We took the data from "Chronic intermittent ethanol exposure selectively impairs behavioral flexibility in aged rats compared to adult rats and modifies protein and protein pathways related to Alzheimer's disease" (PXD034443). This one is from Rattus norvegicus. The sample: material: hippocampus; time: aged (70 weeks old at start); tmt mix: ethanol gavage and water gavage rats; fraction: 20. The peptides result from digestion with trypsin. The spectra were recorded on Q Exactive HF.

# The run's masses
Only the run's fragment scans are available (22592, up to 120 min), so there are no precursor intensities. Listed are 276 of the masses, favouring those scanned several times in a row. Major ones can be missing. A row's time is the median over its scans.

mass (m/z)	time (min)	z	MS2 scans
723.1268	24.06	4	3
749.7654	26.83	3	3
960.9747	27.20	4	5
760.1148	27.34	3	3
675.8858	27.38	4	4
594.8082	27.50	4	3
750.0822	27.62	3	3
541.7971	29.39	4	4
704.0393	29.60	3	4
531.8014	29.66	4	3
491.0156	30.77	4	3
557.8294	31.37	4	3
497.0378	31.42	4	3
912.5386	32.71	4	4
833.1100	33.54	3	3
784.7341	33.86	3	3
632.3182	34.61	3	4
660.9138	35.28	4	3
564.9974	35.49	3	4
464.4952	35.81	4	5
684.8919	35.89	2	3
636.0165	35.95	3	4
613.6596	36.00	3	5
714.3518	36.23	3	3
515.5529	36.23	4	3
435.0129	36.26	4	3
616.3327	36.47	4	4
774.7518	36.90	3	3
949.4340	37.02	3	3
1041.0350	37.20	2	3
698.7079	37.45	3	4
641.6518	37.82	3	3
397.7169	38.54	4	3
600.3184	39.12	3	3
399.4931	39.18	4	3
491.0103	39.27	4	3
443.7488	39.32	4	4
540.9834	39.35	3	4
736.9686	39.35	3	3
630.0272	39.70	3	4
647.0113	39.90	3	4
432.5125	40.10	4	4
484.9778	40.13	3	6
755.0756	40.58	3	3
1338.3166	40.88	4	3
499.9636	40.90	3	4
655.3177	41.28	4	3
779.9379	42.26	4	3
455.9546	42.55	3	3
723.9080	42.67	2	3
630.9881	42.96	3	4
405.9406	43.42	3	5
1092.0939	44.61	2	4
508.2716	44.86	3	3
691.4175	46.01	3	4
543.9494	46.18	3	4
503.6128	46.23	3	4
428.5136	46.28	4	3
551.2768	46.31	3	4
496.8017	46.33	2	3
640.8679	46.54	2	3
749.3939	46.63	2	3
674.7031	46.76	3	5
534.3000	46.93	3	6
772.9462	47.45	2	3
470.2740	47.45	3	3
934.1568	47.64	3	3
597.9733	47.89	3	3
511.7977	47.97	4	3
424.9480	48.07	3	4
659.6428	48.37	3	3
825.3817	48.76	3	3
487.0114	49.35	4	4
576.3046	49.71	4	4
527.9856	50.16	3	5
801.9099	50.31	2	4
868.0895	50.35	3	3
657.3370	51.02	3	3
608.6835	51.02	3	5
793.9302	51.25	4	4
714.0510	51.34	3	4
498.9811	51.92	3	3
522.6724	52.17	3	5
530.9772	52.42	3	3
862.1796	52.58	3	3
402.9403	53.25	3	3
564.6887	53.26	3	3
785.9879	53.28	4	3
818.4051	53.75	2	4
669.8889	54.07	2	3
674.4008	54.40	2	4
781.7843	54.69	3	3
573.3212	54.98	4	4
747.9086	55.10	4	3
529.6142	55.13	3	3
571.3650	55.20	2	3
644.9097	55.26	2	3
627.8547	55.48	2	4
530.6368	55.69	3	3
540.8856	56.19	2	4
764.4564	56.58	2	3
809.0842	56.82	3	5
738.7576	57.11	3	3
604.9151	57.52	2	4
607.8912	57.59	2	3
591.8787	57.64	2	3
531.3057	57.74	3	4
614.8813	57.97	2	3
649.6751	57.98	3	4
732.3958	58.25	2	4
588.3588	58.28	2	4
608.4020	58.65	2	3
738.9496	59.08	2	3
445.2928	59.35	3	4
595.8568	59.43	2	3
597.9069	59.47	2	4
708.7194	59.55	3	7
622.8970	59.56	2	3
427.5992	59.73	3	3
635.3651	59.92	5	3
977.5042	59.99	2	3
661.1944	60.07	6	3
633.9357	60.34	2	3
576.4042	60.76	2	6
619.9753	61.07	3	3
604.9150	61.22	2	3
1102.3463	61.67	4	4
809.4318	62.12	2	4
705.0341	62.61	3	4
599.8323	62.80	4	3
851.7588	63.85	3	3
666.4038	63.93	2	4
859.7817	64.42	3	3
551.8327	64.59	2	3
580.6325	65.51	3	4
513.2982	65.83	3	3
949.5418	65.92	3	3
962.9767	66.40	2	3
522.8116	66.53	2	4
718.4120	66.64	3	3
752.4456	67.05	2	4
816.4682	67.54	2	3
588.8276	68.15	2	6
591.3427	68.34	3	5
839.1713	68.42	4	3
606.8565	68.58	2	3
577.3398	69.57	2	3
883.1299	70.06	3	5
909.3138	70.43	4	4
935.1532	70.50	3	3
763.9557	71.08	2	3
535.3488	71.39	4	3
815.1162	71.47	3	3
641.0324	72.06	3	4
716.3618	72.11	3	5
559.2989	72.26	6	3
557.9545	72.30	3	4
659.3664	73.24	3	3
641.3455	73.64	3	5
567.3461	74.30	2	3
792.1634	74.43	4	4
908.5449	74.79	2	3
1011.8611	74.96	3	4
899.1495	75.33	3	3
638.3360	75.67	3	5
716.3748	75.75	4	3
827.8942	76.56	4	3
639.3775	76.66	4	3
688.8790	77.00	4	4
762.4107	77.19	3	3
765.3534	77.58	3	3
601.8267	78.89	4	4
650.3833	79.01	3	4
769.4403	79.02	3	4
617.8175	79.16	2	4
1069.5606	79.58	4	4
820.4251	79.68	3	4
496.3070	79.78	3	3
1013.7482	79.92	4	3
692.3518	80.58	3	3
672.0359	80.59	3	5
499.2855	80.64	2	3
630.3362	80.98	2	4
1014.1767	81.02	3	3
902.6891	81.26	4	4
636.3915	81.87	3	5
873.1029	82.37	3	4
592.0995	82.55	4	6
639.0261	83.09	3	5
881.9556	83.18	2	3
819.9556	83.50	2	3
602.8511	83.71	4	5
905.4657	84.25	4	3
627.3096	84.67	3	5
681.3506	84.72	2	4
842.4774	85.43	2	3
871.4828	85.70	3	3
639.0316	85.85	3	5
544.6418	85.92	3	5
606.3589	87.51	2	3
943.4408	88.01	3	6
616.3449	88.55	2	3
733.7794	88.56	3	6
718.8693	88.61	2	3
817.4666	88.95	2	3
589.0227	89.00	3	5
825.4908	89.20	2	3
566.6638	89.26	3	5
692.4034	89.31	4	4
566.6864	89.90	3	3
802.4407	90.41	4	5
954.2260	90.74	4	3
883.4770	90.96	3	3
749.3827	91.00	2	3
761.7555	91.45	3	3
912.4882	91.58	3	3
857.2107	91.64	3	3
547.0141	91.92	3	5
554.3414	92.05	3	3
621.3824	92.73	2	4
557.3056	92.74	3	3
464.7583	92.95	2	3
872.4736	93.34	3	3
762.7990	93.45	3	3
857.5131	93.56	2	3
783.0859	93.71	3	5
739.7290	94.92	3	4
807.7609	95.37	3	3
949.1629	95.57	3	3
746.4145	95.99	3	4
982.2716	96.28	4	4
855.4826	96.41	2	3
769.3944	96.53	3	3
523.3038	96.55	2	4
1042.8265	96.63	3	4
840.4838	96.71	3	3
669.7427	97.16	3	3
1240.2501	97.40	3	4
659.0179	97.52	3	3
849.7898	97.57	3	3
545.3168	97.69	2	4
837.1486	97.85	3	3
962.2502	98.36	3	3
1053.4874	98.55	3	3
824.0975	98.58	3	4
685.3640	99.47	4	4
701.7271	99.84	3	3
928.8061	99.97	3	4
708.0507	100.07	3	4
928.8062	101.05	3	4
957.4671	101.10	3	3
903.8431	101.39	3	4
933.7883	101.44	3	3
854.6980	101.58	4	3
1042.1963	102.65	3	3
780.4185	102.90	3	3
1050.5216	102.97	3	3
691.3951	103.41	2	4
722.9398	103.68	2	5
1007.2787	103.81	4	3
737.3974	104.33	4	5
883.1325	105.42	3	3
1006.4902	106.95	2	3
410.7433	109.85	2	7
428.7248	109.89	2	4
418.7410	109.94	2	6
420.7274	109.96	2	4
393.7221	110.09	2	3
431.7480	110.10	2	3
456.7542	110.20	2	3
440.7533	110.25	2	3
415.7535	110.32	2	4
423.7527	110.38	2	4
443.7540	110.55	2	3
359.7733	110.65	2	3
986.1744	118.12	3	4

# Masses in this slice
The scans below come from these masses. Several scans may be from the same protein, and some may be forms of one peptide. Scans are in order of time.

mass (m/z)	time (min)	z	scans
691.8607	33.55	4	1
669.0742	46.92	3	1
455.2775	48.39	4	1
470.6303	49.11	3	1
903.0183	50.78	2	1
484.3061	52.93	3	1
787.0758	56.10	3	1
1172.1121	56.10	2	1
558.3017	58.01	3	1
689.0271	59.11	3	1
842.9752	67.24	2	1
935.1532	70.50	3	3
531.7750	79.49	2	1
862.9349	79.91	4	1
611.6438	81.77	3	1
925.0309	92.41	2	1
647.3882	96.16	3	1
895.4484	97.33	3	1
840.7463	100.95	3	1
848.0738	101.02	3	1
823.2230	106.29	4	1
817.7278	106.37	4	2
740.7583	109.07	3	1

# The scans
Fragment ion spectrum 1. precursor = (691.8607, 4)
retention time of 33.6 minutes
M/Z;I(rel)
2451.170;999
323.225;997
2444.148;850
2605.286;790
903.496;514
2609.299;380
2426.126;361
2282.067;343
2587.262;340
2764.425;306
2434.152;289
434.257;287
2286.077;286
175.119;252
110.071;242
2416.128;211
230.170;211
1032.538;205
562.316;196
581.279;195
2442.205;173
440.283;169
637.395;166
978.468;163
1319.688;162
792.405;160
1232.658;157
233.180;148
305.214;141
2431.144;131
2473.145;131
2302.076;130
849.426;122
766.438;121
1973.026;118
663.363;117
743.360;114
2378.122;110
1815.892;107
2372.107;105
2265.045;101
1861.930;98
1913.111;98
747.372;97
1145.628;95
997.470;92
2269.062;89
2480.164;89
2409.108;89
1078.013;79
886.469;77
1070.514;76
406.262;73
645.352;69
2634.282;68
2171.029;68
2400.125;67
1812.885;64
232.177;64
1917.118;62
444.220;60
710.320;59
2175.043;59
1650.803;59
Best match: not identified

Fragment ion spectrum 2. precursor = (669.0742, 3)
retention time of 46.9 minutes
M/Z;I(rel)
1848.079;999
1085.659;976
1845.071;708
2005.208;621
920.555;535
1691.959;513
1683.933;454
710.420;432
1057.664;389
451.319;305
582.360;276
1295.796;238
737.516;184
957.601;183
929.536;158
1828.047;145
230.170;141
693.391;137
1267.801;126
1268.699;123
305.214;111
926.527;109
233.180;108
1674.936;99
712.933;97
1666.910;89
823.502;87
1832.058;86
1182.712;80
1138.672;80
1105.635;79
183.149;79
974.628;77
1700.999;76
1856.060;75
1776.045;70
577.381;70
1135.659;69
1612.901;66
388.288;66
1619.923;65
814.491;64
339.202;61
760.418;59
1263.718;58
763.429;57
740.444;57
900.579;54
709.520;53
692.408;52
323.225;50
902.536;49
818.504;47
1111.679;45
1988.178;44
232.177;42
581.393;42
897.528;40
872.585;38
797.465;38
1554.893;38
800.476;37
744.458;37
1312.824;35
Best match: [TMTpro]-K[TMTpro]YGQPIQMK[TMTpro]
Estimated probability: 0.99
Protein: Heat shock 70 kDa protein 4L (Hspa4l, F7F2F3)
Explained peaks: b4 1085.659; precursor 2005.208; y5 920.555; y3 710.420; a4 1057.664; y1 451.319; y2 582.360; b6 1295.796; b1 737.516; b3 957.601; y3-NH3 693.391; a6 1267.801; y8 1268.699; tag ion 305.214; y4 823.502; b5 1182.712; y7 1105.635; internal-QPI 339.202; b2 900.579; a1 709.520; y3-H2O 692.408; a2 872.585; b8 1554.893

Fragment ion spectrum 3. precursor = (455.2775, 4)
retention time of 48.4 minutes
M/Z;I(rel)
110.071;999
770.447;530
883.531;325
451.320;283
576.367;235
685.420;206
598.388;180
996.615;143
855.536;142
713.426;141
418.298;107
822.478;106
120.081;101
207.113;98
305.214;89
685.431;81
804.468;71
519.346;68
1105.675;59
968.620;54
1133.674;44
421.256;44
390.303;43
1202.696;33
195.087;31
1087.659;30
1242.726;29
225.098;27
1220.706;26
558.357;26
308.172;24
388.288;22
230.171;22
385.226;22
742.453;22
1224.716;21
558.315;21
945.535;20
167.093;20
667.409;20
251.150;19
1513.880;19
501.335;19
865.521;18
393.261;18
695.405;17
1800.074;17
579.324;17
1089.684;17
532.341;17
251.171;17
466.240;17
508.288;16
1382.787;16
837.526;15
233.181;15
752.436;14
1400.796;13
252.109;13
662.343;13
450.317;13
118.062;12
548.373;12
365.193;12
Best match: [TMTpro]-LTGHGLIHSFK[TMTpro]
Estimated probability: 0.99
Protein: Dmx-like 2 (Dmxl2, A0A8I5ZMW1)
Explained peaks: immonium H 110.071; b5 770.447; b6 883.531; y1 451.320; b3 576.367; y3 685.420; y2 598.388; b7 996.615; a6 855.536; b4 713.426; b1 418.298; y4 822.478; immonium F 120.081; tag ion 305.214; a4 685.431; y4-H2O 804.468; b2 519.346; y7 1105.675; a7 968.620; b8 1133.674; internal-HGLI 421.256; a1 390.303; b9-H2O 1202.696; internal-GH 195.087; y7-H2O 1087.659; y8 1242.726; internal-HS 225.098; b9 1220.706; b3-H2O 558.357; internal-HGL 308.172; a5 742.453; y8-H2O 1224.716; internal-GH-CO 167.093; y3-H2O 667.409; internal-IH 251.150; b2-H2O 501.335; b6-H2O 865.521; y10-H2O 1382.787; b5-H2O 752.436; y10 1400.796; internal-GHG 252.109; a3 548.373; internal-GHGL 365.193

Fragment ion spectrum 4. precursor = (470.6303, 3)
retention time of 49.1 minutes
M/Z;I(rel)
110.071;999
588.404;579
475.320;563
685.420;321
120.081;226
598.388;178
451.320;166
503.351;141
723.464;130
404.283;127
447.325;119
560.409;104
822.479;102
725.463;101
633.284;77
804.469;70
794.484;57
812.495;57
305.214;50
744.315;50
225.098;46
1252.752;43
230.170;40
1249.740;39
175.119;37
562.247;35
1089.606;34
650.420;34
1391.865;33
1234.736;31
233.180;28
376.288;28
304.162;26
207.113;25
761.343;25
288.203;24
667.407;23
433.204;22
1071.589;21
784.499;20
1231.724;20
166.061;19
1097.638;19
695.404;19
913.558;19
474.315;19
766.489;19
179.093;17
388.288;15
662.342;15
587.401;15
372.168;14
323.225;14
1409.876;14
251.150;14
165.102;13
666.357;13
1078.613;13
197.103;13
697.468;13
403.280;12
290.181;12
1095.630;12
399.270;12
Relative to scan 3, this peptide measures about 408.21 Da lighter. The peaks in common include that scan's y1, y2, y3 and y4. Moved by the same mass: that scan's b6 to 475.320 (b2 here), b7 to 588.404 (b3 here), b8 to 725.463 (b4 here), b9 to 812.495 (b5 here).
Best match: [TMTpro]-GLIHSFK[TMTpro]
Estimated probability: 0.99
Protein: Dmx-like 2 (Dmxl2, A0A8I5ZMW1)
Explained peaks: immonium H 110.071; b3 588.404; b2 475.320; y3 685.420; immonium F 120.081; y2 598.388; y1 451.320; a2 447.325; a3 560.409; y4 822.479; b4 725.463; y4-H2O 804.469; b5-H2O 794.484; b5 812.495; tag ion 305.214; internal-HS 225.098; y3-H2O 667.407; a5 784.499; internal-HSF 372.168; precursor 1409.876; internal-IH 251.150; internal-HS-CO 197.103; a4 697.468

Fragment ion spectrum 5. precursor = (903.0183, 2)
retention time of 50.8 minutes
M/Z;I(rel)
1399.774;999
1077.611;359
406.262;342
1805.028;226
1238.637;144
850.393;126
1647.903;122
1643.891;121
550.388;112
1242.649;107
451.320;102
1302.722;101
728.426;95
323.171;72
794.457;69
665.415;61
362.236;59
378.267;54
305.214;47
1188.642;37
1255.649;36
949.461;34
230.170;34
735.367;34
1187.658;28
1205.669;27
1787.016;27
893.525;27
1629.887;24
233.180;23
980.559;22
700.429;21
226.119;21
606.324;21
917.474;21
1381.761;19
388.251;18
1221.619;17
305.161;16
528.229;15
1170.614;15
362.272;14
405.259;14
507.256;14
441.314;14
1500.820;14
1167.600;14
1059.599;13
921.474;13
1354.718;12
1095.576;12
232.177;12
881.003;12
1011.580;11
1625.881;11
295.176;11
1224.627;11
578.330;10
Best match: [TMTpro]-TPPQPSVEDVK[TMTpro]
Estimated probability: 0.99
Protein: Dmx-like 2 (Dmxl2, A0A8I5ZMW1)
Explained peaks: y10 1399.774; y7 1077.611; b1 406.262; precursor 1805.028; y2 550.388; y1 451.320; y9 1302.722; b4 728.426; internal-PPQ 323.171; y4 794.457; y3 665.415; a1 378.267; tag ion 305.214; y8-NH3 1188.642; b9 1255.649; y8-H2O 1187.658; y8 1205.669; y5 893.525; y6 980.559; a4 700.429; internal-PQ 226.119; internal-PPQPSV 606.324; y10-H2O 1381.761; internal-PSVED 528.229; internal-PPQPS 507.256; y7-H2O 1059.599; b10 1354.718; b7 1011.580

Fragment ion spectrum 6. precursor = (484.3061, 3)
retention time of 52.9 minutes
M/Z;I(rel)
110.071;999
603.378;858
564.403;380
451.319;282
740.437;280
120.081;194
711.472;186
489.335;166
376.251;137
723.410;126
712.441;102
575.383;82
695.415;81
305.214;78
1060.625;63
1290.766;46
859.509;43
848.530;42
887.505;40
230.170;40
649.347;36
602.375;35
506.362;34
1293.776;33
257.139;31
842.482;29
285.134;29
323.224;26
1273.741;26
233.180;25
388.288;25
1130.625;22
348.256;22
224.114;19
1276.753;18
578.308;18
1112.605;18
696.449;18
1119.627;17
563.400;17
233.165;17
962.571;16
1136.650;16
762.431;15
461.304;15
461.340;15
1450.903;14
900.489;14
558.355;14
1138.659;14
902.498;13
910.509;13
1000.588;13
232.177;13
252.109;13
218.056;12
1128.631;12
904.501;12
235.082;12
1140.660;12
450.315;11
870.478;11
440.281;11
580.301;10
Best match: [TMTpro]-ALNHFLK[TMTpro]
Estimated probability: 0.99
Protein: SKI3 subunit of superkiller complex (Skic3, D3ZL50)
Explained peaks: immonium H 110.071; b3 603.378; y2 564.403; y1 451.319; b4 740.437; immonium F 120.081; y3 711.472; b2 489.335; b1 376.251; b4-NH3 723.410; a4 712.441; a3 575.383; tag ion 305.214; a5 859.509; y4 848.530; b5 887.505; internal-HF-CO 257.139; internal-HF 285.134; a1 348.256; internal-NH-CO 224.114; y5 962.571; a2 461.340; precursor 1450.903; b6 1000.588; internal-NH 252.109; b5-NH3 870.478

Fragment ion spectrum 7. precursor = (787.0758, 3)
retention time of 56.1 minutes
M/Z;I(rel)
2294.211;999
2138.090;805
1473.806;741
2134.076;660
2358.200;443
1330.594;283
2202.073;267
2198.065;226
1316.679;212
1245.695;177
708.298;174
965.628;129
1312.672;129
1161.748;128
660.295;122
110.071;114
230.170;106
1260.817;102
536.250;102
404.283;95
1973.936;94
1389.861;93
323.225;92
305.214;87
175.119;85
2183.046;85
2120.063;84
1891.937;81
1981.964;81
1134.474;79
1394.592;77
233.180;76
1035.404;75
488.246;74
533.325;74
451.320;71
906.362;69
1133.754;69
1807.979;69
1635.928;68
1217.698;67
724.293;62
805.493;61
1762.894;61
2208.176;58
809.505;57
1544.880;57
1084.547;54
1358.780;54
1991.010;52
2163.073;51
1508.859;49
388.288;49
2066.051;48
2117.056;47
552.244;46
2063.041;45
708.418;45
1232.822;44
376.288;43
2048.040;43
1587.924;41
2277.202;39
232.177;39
Best match: [TMTpro]-VEK[TMTpro]PVVEM[Oxidation]DGDEMTR
Estimated probability: 0.60
Could also be: [TMTpro]-VEK[TMTpro]PVVEMDGDEM[Oxidation]TR [0.30]
Too few site-determining ions to place the modification firmly.
Protein: Isocitrate dehydrogenase [NADP], mitochondrial (Idh2, P56574)
Explained peaks under the best match: y12-CH4SO 1330.594; y6 708.298; b3 965.628; b5 1161.748; b6 1260.817; y4 536.250; b1 404.283; b7 1389.861; tag ion 305.214; y1 175.119; y14-CH4SO 1891.937; y10-CH4SO 1134.474; y12 1394.592; y9-CH4SO 1035.404; b2 533.325; y8-CH4SO 906.362; a5 1133.754; y13-CH4SO 1762.894; b14-NH3 2+ 1084.547; b13-H2O 2066.051; a6 1232.822; a1 376.288; b9-CH4SO 1587.924

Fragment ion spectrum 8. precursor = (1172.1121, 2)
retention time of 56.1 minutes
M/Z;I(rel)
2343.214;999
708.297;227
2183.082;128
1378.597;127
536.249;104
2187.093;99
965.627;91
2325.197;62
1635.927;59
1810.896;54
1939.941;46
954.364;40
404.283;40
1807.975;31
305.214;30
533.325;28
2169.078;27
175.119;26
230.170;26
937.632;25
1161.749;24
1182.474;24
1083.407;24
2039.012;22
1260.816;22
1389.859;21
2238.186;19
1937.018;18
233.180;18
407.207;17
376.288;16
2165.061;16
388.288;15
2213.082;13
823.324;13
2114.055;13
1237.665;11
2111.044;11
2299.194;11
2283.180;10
Best match: [TMTpro]-VEK[TMTpro]PVVEMDGDEMTR
Estimated probability: 0.99
Protein: Isocitrate dehydrogenase [NADP], mitochondrial (Idh2, P56574)
Explained peaks: precursor 2343.214; y6 708.297; y12 1378.597; y4 536.249; b3 965.627; b9 1635.927; y13 1810.896; y14 1939.941; y8 954.364; b1 404.283; b11 1807.975; tag ion 305.214; b2 533.325; y1 175.119; a3 937.632; b5 1161.749; y10 1182.474; y9 1083.407; b6 1260.816; b7 1389.859; b12 1937.018; y3 407.207; a1 376.288; y7 823.324

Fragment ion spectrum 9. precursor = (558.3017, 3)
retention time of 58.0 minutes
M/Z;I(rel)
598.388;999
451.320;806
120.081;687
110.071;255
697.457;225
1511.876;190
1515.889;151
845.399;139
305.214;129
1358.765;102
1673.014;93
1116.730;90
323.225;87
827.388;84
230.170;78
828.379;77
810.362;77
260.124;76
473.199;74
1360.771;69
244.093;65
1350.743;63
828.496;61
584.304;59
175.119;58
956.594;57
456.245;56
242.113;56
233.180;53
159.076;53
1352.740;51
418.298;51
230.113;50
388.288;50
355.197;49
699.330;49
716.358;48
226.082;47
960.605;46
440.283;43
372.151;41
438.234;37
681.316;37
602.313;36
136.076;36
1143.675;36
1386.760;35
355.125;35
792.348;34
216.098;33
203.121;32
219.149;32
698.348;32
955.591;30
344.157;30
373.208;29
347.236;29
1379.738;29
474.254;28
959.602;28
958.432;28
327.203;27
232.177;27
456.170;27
Best match: TGTLTQNEMVFK[TMTpro]
Estimated probability: 0.99
Protein: Phospholipid-transporting ATPase (Atp9a, A0A8I6GI47)
Explained peaks: y2 598.388; y1 451.320; immonium F 120.081; y3 697.457; b8 845.399; tag ion 305.214; b8-H2O 827.388; b8-NH3 828.379; b3 260.124; internal-TQNE 473.199; internal-NE 244.093; y4 828.496; b6-H2O 584.304; b5-H2O 456.245; b3-H2O 242.113; b2 159.076; internal-TQ 230.113; b4-H2O 355.197; b7-NH3 699.330; b7 716.358; internal-NE-H2O 226.082; internal-QNE 372.151; b6 602.313; internal-NE-CO 216.098; b7-H2O 698.348; internal-TQN 344.157; b4 373.208; b5 474.254; b9-H2O 958.432

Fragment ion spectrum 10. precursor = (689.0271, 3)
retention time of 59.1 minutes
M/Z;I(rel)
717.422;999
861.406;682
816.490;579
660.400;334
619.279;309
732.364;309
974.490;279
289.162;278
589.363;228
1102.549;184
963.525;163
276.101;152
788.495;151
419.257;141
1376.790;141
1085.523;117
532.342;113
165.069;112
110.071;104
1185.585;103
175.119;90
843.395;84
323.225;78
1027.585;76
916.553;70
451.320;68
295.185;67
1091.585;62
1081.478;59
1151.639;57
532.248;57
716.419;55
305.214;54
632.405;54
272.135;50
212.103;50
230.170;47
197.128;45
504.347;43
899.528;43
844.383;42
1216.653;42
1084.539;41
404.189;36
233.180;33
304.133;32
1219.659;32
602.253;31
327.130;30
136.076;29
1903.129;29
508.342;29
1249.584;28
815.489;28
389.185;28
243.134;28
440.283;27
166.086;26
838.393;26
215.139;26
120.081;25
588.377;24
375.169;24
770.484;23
Best match: [TMTpro]-NIGAGVM[Oxidation]QIEISQDNR
Estimated probability: 0.99
Protein: Dmx-like 2 (Dmxl2, A0A8I5ZMW1)
Explained peaks: b5 717.422; y7 861.406; b6 816.490; b4 660.400; y5 619.279; y6 732.364; y8 974.490; y2 289.162; b3 589.363; y9 1102.549; b7 963.525; internal-M[Oxidation]Q 276.101; a6 788.495; b1 419.257; y9-NH3 1085.523; b2 532.342; y10-CH4SO 1185.585; y1 175.119; y7-H2O 843.395; b8-CH4SO 1027.585; b8 1091.585; y4 532.248; tag ion 305.214; a4 632.405; y2-NH3 272.135; a2 504.347; b7-CH4SO 899.528; y7-NH3 844.383; y9-H2O 1084.539; y3 404.189; internal-GVM[Oxidation] 304.133; y5-NH3 602.253; y10 1249.584; internal-M[Oxidation]QI 389.185; internal-IE 243.134; internal-IE-CO 215.139; internal-VM[Oxidation]Q 375.169

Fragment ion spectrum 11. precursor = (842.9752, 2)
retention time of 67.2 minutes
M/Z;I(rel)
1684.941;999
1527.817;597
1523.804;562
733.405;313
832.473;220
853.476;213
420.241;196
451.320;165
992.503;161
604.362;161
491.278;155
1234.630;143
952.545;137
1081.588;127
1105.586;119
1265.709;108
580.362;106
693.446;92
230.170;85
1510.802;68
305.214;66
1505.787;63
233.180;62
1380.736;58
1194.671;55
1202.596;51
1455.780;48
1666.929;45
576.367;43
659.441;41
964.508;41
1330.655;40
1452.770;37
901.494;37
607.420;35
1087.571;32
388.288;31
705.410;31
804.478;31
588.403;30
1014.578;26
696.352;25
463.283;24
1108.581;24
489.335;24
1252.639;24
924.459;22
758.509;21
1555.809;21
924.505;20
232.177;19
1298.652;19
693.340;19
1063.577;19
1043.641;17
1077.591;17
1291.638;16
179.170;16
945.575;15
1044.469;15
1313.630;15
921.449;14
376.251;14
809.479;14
Best match: [TMTpro]-DAIEVC[Carbamidomethyl]LEK[TMTpro]
Estimated probability: 0.99
Protein: Dmx-like 2 (Dmxl2, A0A8I5ZMW1)
Explained peaks: precursor 1684.941; b4 733.405; b5 832.473; y4 853.476; b1 420.241; y1 451.320; b6 992.503; b3 604.362; b2 491.278; b8 1234.630; y5 952.545; y6 1081.588; b7 1105.586; y8 1265.709; y2 580.362; y3 693.446; tag ion 305.214; y7 1194.671; a3 576.367; a6 964.508; b7-H2O 1087.571; a4 705.410; a5 804.478; a2 463.283; y6-H2O 1063.577; a7 1077.591

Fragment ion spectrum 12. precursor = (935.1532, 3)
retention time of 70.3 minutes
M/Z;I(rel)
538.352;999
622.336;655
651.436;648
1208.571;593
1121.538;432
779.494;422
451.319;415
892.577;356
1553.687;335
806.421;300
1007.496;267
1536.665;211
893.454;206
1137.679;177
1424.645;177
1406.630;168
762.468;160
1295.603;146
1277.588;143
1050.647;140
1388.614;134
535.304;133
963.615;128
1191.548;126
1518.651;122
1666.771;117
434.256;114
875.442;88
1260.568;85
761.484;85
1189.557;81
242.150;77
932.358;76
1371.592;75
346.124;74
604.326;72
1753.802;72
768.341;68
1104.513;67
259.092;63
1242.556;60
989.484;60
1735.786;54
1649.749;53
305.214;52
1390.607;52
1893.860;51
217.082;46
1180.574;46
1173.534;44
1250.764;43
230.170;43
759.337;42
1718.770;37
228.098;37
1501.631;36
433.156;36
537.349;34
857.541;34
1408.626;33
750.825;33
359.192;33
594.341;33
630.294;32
Best match: [TMTpro]-ETSPSSNNSSEELSSALQLSK[TMTpro]
Estimated probability: 0.99
Protein: N-terminal EF-hand calcium-binding protein 1 (Necab1, Q9ESB5)
Explained peaks: y2 538.352; b3 622.336; y3 651.436; b9 1208.571; b8 1121.538; y4 779.494; y1 451.319; y5 892.577; b12 1553.687; b5 806.421; b7 1007.496; b12-NH3 1536.665; b6 893.454; y8 1137.679; b11 1424.645; b11-H2O 1406.630; y4-NH3 762.468; b10 1295.603; b10-H2O 1277.588; y7 1050.647; b2 535.304; y6 963.615; b9-NH3 1191.548; b13 1666.771; b1 434.256; b6-H2O 875.442; y4-H2O 761.484; internal-LQ 242.150; internal-SEE 346.124; b3-H2O 604.326; b14 1753.802; b8-NH3 1104.513; internal-EE 259.092; b7-H2O 989.484; b14-H2O 1735.786; b13-NH3 1649.749; tag ion 305.214; b16-H2O 1893.860; internal-SE 217.082; a9 1180.574; y9 1250.764; internal-SSEE 433.156; internal-LSSA 359.192; a3 594.341

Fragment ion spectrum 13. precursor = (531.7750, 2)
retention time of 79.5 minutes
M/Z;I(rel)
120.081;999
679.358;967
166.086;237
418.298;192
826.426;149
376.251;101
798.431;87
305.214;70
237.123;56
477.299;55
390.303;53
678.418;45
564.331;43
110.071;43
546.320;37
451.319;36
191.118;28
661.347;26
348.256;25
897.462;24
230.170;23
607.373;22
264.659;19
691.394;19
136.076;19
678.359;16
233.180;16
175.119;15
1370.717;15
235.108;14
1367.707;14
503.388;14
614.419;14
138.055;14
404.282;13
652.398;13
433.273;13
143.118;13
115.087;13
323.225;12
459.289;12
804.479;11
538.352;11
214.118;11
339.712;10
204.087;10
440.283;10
Best match: [TMTpro]-ATSDFAF
Estimated probability: 0.99
Protein: Dmx-like 2 (Dmxl2, A0A8I5ZMW1)
Explained peaks: immonium F 120.081; b4 679.358; y1 166.086; b5 826.426; b1 376.251; a5 798.431; tag ion 305.214; y2 237.123; b2 477.299; b3 564.331; b3-H2O 546.320; b4-H2O 661.347; a1 348.256; b6 897.462; b2-H2O 459.289

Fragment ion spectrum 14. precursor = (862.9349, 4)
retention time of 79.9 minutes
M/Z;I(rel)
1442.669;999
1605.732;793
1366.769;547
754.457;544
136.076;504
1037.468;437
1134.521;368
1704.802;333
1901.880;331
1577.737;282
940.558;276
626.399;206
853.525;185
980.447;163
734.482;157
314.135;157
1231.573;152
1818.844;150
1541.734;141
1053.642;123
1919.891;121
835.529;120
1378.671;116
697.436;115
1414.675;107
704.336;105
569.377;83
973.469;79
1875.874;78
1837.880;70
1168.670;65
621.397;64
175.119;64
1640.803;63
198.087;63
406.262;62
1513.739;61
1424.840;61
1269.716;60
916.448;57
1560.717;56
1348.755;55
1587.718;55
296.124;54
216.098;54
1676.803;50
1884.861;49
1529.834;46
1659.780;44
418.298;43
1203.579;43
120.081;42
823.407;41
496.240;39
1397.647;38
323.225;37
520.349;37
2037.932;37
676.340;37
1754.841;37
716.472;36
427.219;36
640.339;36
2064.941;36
Best match: [TMTpro]-M[Oxidation]DHFEGPPPNYVNTYPTDLSVGAGPAILR
Estimated probability: 0.98
Protein: Dmx-like 2 (Dmxl2, A0A8I5ZMW1)
Explained peaks: b10 1442.669; b11 1605.732; y14 1366.769; y8 754.457; immonium Y 136.076; b6 1037.468; b7 1134.521; b12 1704.802; b14-H2O 1901.880; a11 1577.737; y10 940.558; y6 626.399; y9 853.525; b5 980.447; internal-PTD 314.135; b8 1231.573; b13 1818.844; b11-CH4SO 1541.734; y11 1053.642; b14 1919.891; b10-CH4SO 1378.671; y7 697.436; a10 1414.675; b3 704.336; y5 569.377; b6-CH4SO 973.469; y12 1168.670; y1 175.119; b12-CH4SO 1640.803; internal-NT-H2O 198.087; y13 1269.716; b5-CH4SO 916.448; y14-H2O 1348.755; b11-H2O 1587.718; internal-PTD-H2O 296.124; internal-NT 216.098; a12 1676.803; y15 1529.834; a8 1203.579; immonium F 120.081; a3 676.340; b13-CH4SO 1754.841; internal-PTDL 427.219; b3-CH4SO 640.339; b15-H2O 2064.941

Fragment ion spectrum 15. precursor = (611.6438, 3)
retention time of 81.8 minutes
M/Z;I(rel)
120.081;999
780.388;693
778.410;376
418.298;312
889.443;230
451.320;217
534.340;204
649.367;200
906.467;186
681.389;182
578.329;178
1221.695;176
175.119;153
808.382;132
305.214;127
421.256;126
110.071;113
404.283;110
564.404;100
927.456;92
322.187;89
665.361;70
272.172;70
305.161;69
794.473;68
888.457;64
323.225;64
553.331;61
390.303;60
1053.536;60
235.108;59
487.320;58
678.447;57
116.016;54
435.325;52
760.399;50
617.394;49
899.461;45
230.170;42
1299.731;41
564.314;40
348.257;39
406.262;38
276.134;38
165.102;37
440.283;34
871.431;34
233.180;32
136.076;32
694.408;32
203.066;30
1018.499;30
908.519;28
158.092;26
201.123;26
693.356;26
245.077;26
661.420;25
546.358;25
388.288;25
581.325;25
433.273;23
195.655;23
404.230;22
Best match: [TMTpro]-LC[Carbamidomethyl]SDFQEDIVFR
Estimated probability: 0.99
Protein: Mitofusin-1 (Mfn1, Q8R4Z9)
Explained peaks: immonium F 120.081; b4 780.388; y6 778.410; b1 418.298; y7-NH3 889.443; y4 534.340; y5 649.367; y7 906.467; b2 578.329; y1 175.119; tag ion 305.214; y3 421.256; b5 927.456; y2 322.187; b3 665.361; y2-NH3 305.161; y7-H2O 888.457; a1 390.303; y8 1053.536; y6-H2O 760.399; a5 899.461; internal-FQ 276.134; internal-SD 203.066; y1-NH3 158.092; internal-ED 245.077; y3-NH3 404.230
Likely co-fragmented peptide: [TMTpro]-TFQINTFNLK[TMTpro] (3+), giving y1 451.320; b2 553.331; y2 564.404; y3 678.447; b3 681.389; b4 794.473; b5 908.519

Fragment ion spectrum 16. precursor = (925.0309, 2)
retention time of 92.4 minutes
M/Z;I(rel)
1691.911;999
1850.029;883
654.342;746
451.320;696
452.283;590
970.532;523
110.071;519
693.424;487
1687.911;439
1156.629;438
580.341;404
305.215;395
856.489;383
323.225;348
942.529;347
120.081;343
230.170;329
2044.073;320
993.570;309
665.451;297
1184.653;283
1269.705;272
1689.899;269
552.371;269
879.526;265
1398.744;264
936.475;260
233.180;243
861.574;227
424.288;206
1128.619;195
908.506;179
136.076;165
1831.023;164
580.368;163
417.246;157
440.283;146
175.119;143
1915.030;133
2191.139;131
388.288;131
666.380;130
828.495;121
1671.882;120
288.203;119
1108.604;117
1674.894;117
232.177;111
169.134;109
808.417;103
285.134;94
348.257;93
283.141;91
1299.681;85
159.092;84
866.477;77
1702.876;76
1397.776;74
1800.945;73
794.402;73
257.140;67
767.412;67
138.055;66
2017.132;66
Best match: [TMTpro]-FQLYNWLEK[TMTpro]
Estimated probability: 0.99
Protein: Dmx-like 2 (Dmxl2, A0A8I5ZMW1)
Explained peaks: y1 451.320; b1 452.283; b5 970.532; b3 693.424; b2 580.341; tag ion 305.215; b4 856.489; immonium F 120.081; y5 993.570; b7 1269.705; y4 879.526; b8 1398.744; a1 424.288; immonium Y 136.076; y2 580.368; a4 828.495; immonium W 159.092; y8 1397.776

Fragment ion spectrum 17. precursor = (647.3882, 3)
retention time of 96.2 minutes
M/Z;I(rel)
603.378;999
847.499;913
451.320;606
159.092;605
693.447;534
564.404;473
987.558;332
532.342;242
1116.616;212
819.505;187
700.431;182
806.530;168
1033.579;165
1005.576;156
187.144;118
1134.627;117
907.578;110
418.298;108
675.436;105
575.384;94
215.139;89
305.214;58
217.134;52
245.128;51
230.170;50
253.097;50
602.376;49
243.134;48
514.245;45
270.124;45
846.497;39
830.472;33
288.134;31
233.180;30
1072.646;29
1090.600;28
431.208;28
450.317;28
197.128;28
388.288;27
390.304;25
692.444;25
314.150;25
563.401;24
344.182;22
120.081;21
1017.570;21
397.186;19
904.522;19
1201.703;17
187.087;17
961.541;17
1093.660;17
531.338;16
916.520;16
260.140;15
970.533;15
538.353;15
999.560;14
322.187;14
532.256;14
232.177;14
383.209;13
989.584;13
Best match: [TMTpro]-LNAPFWTIELK[TMTpro]
Estimated probability: 0.99
Protein: Multiple epidermal growth factor-like domains protein 9 (Megf9, A6J807)
Explained peaks: b3 603.378; b5 847.499; y1 451.320; immonium W 159.092; y3 693.447; y2 564.404; b2 532.342; b7-H2O 1116.616; a5 819.505; b4 700.431; y4 806.530; b6 1033.579; internal-TI-CO 187.144; b7 1134.627; y5 907.578; b1 418.298; y3-H2O 675.436; a3 575.384; internal-TI 215.139; tag ion 305.214; internal-PF-CO 217.134; internal-PF 245.128; internal-IE 243.134; internal-WT-H2O 270.124; b5-NH3 830.472; internal-WT 288.134; internal-PFW 431.208; internal-TI-H2O 197.128; a1 390.304; internal-TIE 344.182; immonium F 120.081; y6 1093.660; internal-WT-CO 260.140; internal-PFWT 532.256

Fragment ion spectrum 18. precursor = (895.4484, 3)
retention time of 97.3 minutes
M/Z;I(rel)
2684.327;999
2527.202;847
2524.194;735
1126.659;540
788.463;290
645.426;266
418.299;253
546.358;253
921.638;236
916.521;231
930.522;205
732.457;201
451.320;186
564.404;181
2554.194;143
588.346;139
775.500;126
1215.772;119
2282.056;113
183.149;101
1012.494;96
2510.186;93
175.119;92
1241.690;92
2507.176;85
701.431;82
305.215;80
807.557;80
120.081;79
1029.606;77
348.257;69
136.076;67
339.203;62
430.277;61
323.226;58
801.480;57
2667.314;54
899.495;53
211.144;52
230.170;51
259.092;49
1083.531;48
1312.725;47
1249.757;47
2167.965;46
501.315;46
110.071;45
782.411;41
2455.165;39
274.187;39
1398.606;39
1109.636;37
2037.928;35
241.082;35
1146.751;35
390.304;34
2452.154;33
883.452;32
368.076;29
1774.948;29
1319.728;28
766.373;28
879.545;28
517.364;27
Best match: [TMTpro]-LQVSC[Trioxidation]EASSDADPLQSLSAGVVR
Estimated probability: 0.90
Protein: RCG20739, isoform CRA_b (Gon7, A6JEL5)
Explained peaks: precursor 2684.327; y11 1126.659; y8 788.463; b3 645.426; b1 418.299; b2 546.358; y9 916.521; b4 732.457; y6 588.346; b6 1012.494; y1 175.119; y12 1241.690; y7 701.431; tag ion 305.215; y10 1029.606; internal-PLQ 339.203; y4 430.277; y9-NH3 899.495; b7 1083.531; y13 1312.725; y5 501.315; y2 274.187; y11-NH3 1109.636; a1 390.304; b5 883.452; internal-SC[Trioxidation]E 368.076

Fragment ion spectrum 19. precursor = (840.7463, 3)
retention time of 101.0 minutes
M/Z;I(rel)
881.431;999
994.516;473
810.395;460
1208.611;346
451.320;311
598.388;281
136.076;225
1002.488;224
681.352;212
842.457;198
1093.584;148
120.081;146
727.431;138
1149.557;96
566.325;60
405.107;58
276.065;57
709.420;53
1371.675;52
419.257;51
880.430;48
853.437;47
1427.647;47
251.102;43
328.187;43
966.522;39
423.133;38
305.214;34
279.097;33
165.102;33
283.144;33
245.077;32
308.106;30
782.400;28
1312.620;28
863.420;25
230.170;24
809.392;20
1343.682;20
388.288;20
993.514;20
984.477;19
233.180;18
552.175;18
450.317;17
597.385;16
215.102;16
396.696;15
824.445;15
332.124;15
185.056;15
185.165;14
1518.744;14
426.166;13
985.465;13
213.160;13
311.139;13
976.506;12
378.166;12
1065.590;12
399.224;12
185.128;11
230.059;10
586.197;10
Best match: [TMTpro]-NFDEALVDYFC[Carbamidomethyl]DEFK[TMTpro]
Estimated probability: 0.99
Protein: Heat shock 70 kDa protein 4L (Hspa4l, F7F2F3)
Explained peaks: b5 881.431; b6 994.516; b4 810.395; b8 1208.611; y1 451.320; y2 598.388; immonium Y 136.076; y5 1002.488; b3 681.352; y4 842.457; b7 1093.584; immonium F 120.081; y3 727.431; y6 1149.557; b2 566.325; internal-C[Carbamidomethyl]DE 405.107; internal-C[Carbamidomethyl]D 276.065; y3-H2O 709.420; b9 1371.675; b1 419.257; a5 853.437; y8 1427.647; internal-DY-CO 251.102; internal-LVD 328.187; a6 966.522; internal-FC[Carbamidomethyl]D 423.133; tag ion 305.214; internal-DY 279.097; internal-YF-CO 283.144; internal-DE 245.077; internal-FC[Carbamidomethyl] 308.106; a4 782.400; y7 1312.620; b5-H2O 863.420; a9 1343.682; y5-H2O 984.477; internal-FC[Carbamidomethyl]DE 552.175; internal-VD 215.102; y4-H2O 824.445; internal-LV-CO 185.165; b10 1518.744; internal-DYF 426.166; y5-NH3 985.465; internal-LV 213.160; internal-YF 311.139; b6-H2O 976.506; internal-VDY 378.166; a7 1065.590; internal-ALVD 399.224; internal-AL 185.128; internal-DYFC[Carbamidomethyl] 586.197

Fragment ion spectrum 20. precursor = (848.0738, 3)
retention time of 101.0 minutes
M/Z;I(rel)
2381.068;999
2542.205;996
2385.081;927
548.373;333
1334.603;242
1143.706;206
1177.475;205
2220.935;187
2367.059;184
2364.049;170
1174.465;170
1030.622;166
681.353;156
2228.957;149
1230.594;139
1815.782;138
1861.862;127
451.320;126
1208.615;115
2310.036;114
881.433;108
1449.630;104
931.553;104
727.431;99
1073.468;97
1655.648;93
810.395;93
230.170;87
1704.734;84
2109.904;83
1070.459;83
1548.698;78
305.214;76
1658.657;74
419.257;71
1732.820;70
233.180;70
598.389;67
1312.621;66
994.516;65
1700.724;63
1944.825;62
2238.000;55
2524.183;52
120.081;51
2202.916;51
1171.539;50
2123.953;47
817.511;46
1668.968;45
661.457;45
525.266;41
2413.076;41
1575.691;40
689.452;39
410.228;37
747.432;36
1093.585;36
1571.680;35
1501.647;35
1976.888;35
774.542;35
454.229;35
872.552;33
Against scan 19, the neutral mass is about 21.98 Da heavier. Recurring here: scan 19's b4, b5, b6, b7, y1, y2, y3 and y7. Moved by the same mass: scan 19's b8 to 1230.594, y8 to 1449.630.
Best match: [TMTpro]-NFDEALVDYFC[Carbamidomethyl]DEFK[TMTpro] plus a sodium ion in place of a proton (+21.982 Da), site not determined
Estimated probability: 0.90
Protein: Heat shock 70 kDa protein 4L (Hspa4l, F7F2F3)
Explained peaks: precursor 2542.205; b3 681.353; b8 1230.594; b12 1815.782; y12 1861.862; y1 451.320; b5 881.433; y8 1449.630; y3 727.431; b4 810.395; y9 1548.698; tag ion 305.214; b1 419.257; y11 1732.820; y2 598.389; y7 1312.621; b6 994.516; b13 1944.825; immonium F 120.081; y14 2123.953; b7 1093.585; y13 1976.888

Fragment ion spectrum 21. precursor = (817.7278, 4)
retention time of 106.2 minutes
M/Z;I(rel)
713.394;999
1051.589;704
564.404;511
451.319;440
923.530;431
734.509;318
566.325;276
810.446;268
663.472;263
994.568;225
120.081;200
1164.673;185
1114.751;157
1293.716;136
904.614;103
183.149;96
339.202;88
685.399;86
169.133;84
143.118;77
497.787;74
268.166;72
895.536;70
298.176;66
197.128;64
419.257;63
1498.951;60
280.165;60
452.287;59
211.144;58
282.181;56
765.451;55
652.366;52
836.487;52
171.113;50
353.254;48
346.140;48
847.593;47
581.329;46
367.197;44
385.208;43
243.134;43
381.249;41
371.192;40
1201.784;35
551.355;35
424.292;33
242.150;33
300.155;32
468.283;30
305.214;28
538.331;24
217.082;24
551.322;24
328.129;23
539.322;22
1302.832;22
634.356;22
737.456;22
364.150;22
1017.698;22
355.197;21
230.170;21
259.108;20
Best match: [TMTpro]-NFFPIAGLEFSELPVTSPLGIAVIK[TMTpro]
Estimated probability: 0.99
Protein: Dmx-like 2 (Dmxl2, A0A8I5ZMW1)
Explained peaks: b3 713.394; b7 1051.589; y2 564.404; y1 451.319; b5 923.530; y4 734.509; b2 566.325; b4 810.446; y3 663.472; b6 994.568; immonium F 120.081; b8 1164.673; y8 1114.751; b9 1293.716; y6 904.614; internal-PI-CO 183.149; internal-PIAG 339.202; a3 685.399; internal-PV-CO 169.133; internal-GL-CO 143.118; internal-PLG 268.166; a5 895.536; internal-PVT 298.176; internal-PV 197.128; b1 419.257; y12 1498.951; internal-PVT-H2O 280.165; internal-PIAGL 452.287; internal-PI 211.144; internal-PIA 282.181; internal-GL 171.113; internal-EFS-H2O 346.140; y5 847.593; internal-PIAGLE 581.329; internal-PVTS 385.208; internal-LE 243.134; internal-PLGI 381.249; internal-AGLE 371.192; y9 1201.784; internal-PLGIAV 551.355; internal-IAG 242.150; internal-GLE 300.155; tag ion 305.214; a2 538.331; internal-SE 217.082; y10 1302.832; internal-EFS 364.150; y7 1017.698; internal-SPLG 355.197

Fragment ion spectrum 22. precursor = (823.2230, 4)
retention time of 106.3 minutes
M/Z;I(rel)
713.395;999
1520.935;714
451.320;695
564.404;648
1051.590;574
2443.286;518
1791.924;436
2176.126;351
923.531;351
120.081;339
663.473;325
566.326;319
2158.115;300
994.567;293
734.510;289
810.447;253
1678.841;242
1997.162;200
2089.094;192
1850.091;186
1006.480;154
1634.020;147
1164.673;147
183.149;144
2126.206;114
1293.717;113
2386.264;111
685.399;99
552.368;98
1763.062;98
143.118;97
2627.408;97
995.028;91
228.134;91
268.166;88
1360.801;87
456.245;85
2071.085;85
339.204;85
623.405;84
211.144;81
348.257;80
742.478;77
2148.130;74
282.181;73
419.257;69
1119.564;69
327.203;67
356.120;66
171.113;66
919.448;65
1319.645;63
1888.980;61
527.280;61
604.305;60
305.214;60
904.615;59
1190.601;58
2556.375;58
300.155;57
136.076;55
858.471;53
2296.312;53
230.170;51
Relative to scan 21, the neutral mass is about 21.98 Da heavier. Recurring here: that scan's b7, b8, b9, y1, y2, y3, y4 and y6.
Best match: [TMTpro]-NFFPIAGLEFSELPVTSPLGIAVIK[TMTpro], carrying a sodium ion in place of a proton (+21.982 Da) at an undetermined site
Estimated probability: 0.90
Protein: Dmx-like 2 (Dmxl2, A0A8I5ZMW1)
Explained peaks: b3 713.395; y1 451.320; y2 564.404; b7 1051.590; b20 2443.286; b13 1791.924; b17 2176.126; b5 923.531; immonium F 120.081; y3 663.473; b2 566.326; b17-H2O 2158.115; b6 994.567; y4 734.510; b4 810.447; b12 1678.841; y16 1997.162; b16 2089.094; y15 1850.091; b8 1164.673; internal-PI-CO 183.149; y17 2126.206; b9 1293.717; b19 2386.264; a3 685.399; y14 1763.062; internal-GL-CO 143.118; b22 2627.408; internal-PLG 268.166; b16-H2O 2071.085; internal-PIAG 339.204; internal-PI 211.144; a17 2148.130; internal-PIA 282.181; b1 419.257; internal-GL 171.113; b14 1888.980; tag ion 305.214; y6 904.615; b21 2556.375; internal-GLE 300.155; y19 2296.312

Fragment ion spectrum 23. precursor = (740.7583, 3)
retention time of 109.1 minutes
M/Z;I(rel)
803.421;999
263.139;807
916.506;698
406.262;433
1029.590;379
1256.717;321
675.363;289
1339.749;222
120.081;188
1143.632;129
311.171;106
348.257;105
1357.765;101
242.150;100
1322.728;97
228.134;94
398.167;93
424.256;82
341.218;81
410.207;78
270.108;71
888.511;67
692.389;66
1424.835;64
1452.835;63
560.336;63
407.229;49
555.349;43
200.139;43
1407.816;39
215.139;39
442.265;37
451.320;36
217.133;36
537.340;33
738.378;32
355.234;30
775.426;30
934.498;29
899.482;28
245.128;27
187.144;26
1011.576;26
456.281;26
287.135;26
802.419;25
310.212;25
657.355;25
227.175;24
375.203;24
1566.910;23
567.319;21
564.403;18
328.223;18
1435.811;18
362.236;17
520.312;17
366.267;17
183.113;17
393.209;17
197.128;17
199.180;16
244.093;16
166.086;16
Best match: [TMTpro]-TPGDQILNLTILQVFPF
Estimated probability: 0.99
Protein: Phospholipid-transporting ATPase (Atp9a, A0A8I6GI47)
Explained peaks: b5 803.421; y2 263.139; b6 916.506; b1 406.262; b7 1029.590; b9 1256.717; b4 675.363; b10-H2O 1339.749; immonium F 120.081; b8 1143.632; b10 1357.765; internal-QI 242.150; internal-LN 228.134; internal-PGDQ 398.167; internal-ILN 341.218; y3 410.207; internal-PGD 270.108; a6 888.511; b11-H2O 1452.835; b3 560.336; internal-LN-CO 200.139; internal-LT 215.139; internal-LNLT 442.265; internal-QIL 355.234; a5 775.426; b6-NH3 899.482; y2-H2O 245.128; internal-LT-CO 187.144; b7-H2O 1011.576; internal-TILQ 456.281; internal-LTI-H2O 310.212; b4-H2O 657.355; internal-IL 227.175; internal-QVF 375.203; b12-NH3 1566.910; internal-LTI 328.223; internal-LT-H2O 197.128; internal-IL-CO 199.180; internal-DQ 244.093; y1 166.086

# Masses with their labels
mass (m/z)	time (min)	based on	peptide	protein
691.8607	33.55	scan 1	unlabelled	-
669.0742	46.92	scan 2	[TMTpro]-K[TMTpro]YGQPIQMK[TMTpro]	Hspa4l
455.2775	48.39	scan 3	[TMTpro]-LTGHGLIHSFK[TMTpro]	Dmxl2
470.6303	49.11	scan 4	[TMTpro]-GLIHSFK[TMTpro]	Dmxl2
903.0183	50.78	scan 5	[TMTpro]-TPPQPSVEDVK[TMTpro]	Dmxl2
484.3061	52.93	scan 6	[TMTpro]-ALNHFLK[TMTpro]	Skic3
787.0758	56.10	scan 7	[TMTpro]-VEK[TMTpro]PVVEM[Oxidation]DGDEMTR (site uncertain)	Idh2
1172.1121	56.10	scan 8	[TMTpro]-VEK[TMTpro]PVVEMDGDEMTR	Idh2
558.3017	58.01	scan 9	TGTLTQNEMVFK[TMTpro]	Atp9a
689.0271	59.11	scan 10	[TMTpro]-NIGAGVM[Oxidation]QIEISQDNR	Dmxl2
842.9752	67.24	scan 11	[TMTpro]-DAIEVC[Carbamidomethyl]LEK[TMTpro]	Dmxl2
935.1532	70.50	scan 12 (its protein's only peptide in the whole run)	[TMTpro]-ETSPSSNNSSEELSSALQLSK[TMTpro]	Necab1 (rests on one peptide)
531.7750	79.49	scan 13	[TMTpro]-ATSDFAF	Dmxl2
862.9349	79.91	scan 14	[TMTpro]-M[Oxidation]DHFEGPPPNYVNTYPTDLSVGAGPAILR	Dmxl2
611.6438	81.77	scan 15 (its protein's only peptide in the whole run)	[TMTpro]-LC[Carbamidomethyl]SDFQEDIVFR	Mfn1 (rests on one peptide)
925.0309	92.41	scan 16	[TMTpro]-FQLYNWLEK[TMTpro]	Dmxl2
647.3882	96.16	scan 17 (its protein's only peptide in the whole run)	[TMTpro]-LNAPFWTIELK[TMTpro]	Megf9 (rests on one peptide)
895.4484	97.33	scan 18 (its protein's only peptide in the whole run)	[TMTpro]-LQVSC[Trioxidation]EASSDADPLQSLSAGVVR	Gon7 (rests on one peptide)
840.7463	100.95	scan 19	[TMTpro]-NFDEALVDYFC[Carbamidomethyl]DEFK[TMTpro]	Hspa4l
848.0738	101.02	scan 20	[TMTpro]-NFDEALVDYFC[Carbamidomethyl]DEFK[TMTpro] plus a sodium ion in place of a proton (+21.982 Da), site not determined	Hspa4l
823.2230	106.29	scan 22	[TMTpro]-NFFPIAGLEFSELPVTSPLGIAVIK[TMTpro] plus a sodium ion in place of a proton (+21.982 Da), site not determined	Dmxl2
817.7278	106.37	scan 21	[TMTpro]-NFFPIAGLEFSELPVTSPLGIAVIK[TMTpro]	Dmxl2
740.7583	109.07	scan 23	[TMTpro]-TPGDQILNLTILQVFPF	Atp9a

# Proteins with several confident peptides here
- Scans 2, 19 and 20: 2 peptides of Heat shock 70 kDa protein 4L (Hspa4l, F7F2F3). These scans cover residues 414-428 and 862-870 of its 1017 residues.
- Scans 3, 4, 5, 10, 11, 13, 14, 16, 21 and 22: 9 peptides of Dmx-like 2 (Dmxl2, A0A8I5ZMW1). These scans cover residues 1737-1745, 2068-2076, 2239-2249, 2523-2547, 2560-2588, 2853-2859, 2970-2980 and 2991-3006 of its 3035 residues.
- Scans 9 and 23: 2 peptides of Phospholipid-transporting ATPase (Atp9a, A0A8I6GI47). These scans cover residues 451-462 and 586-602 of its 1105 residues.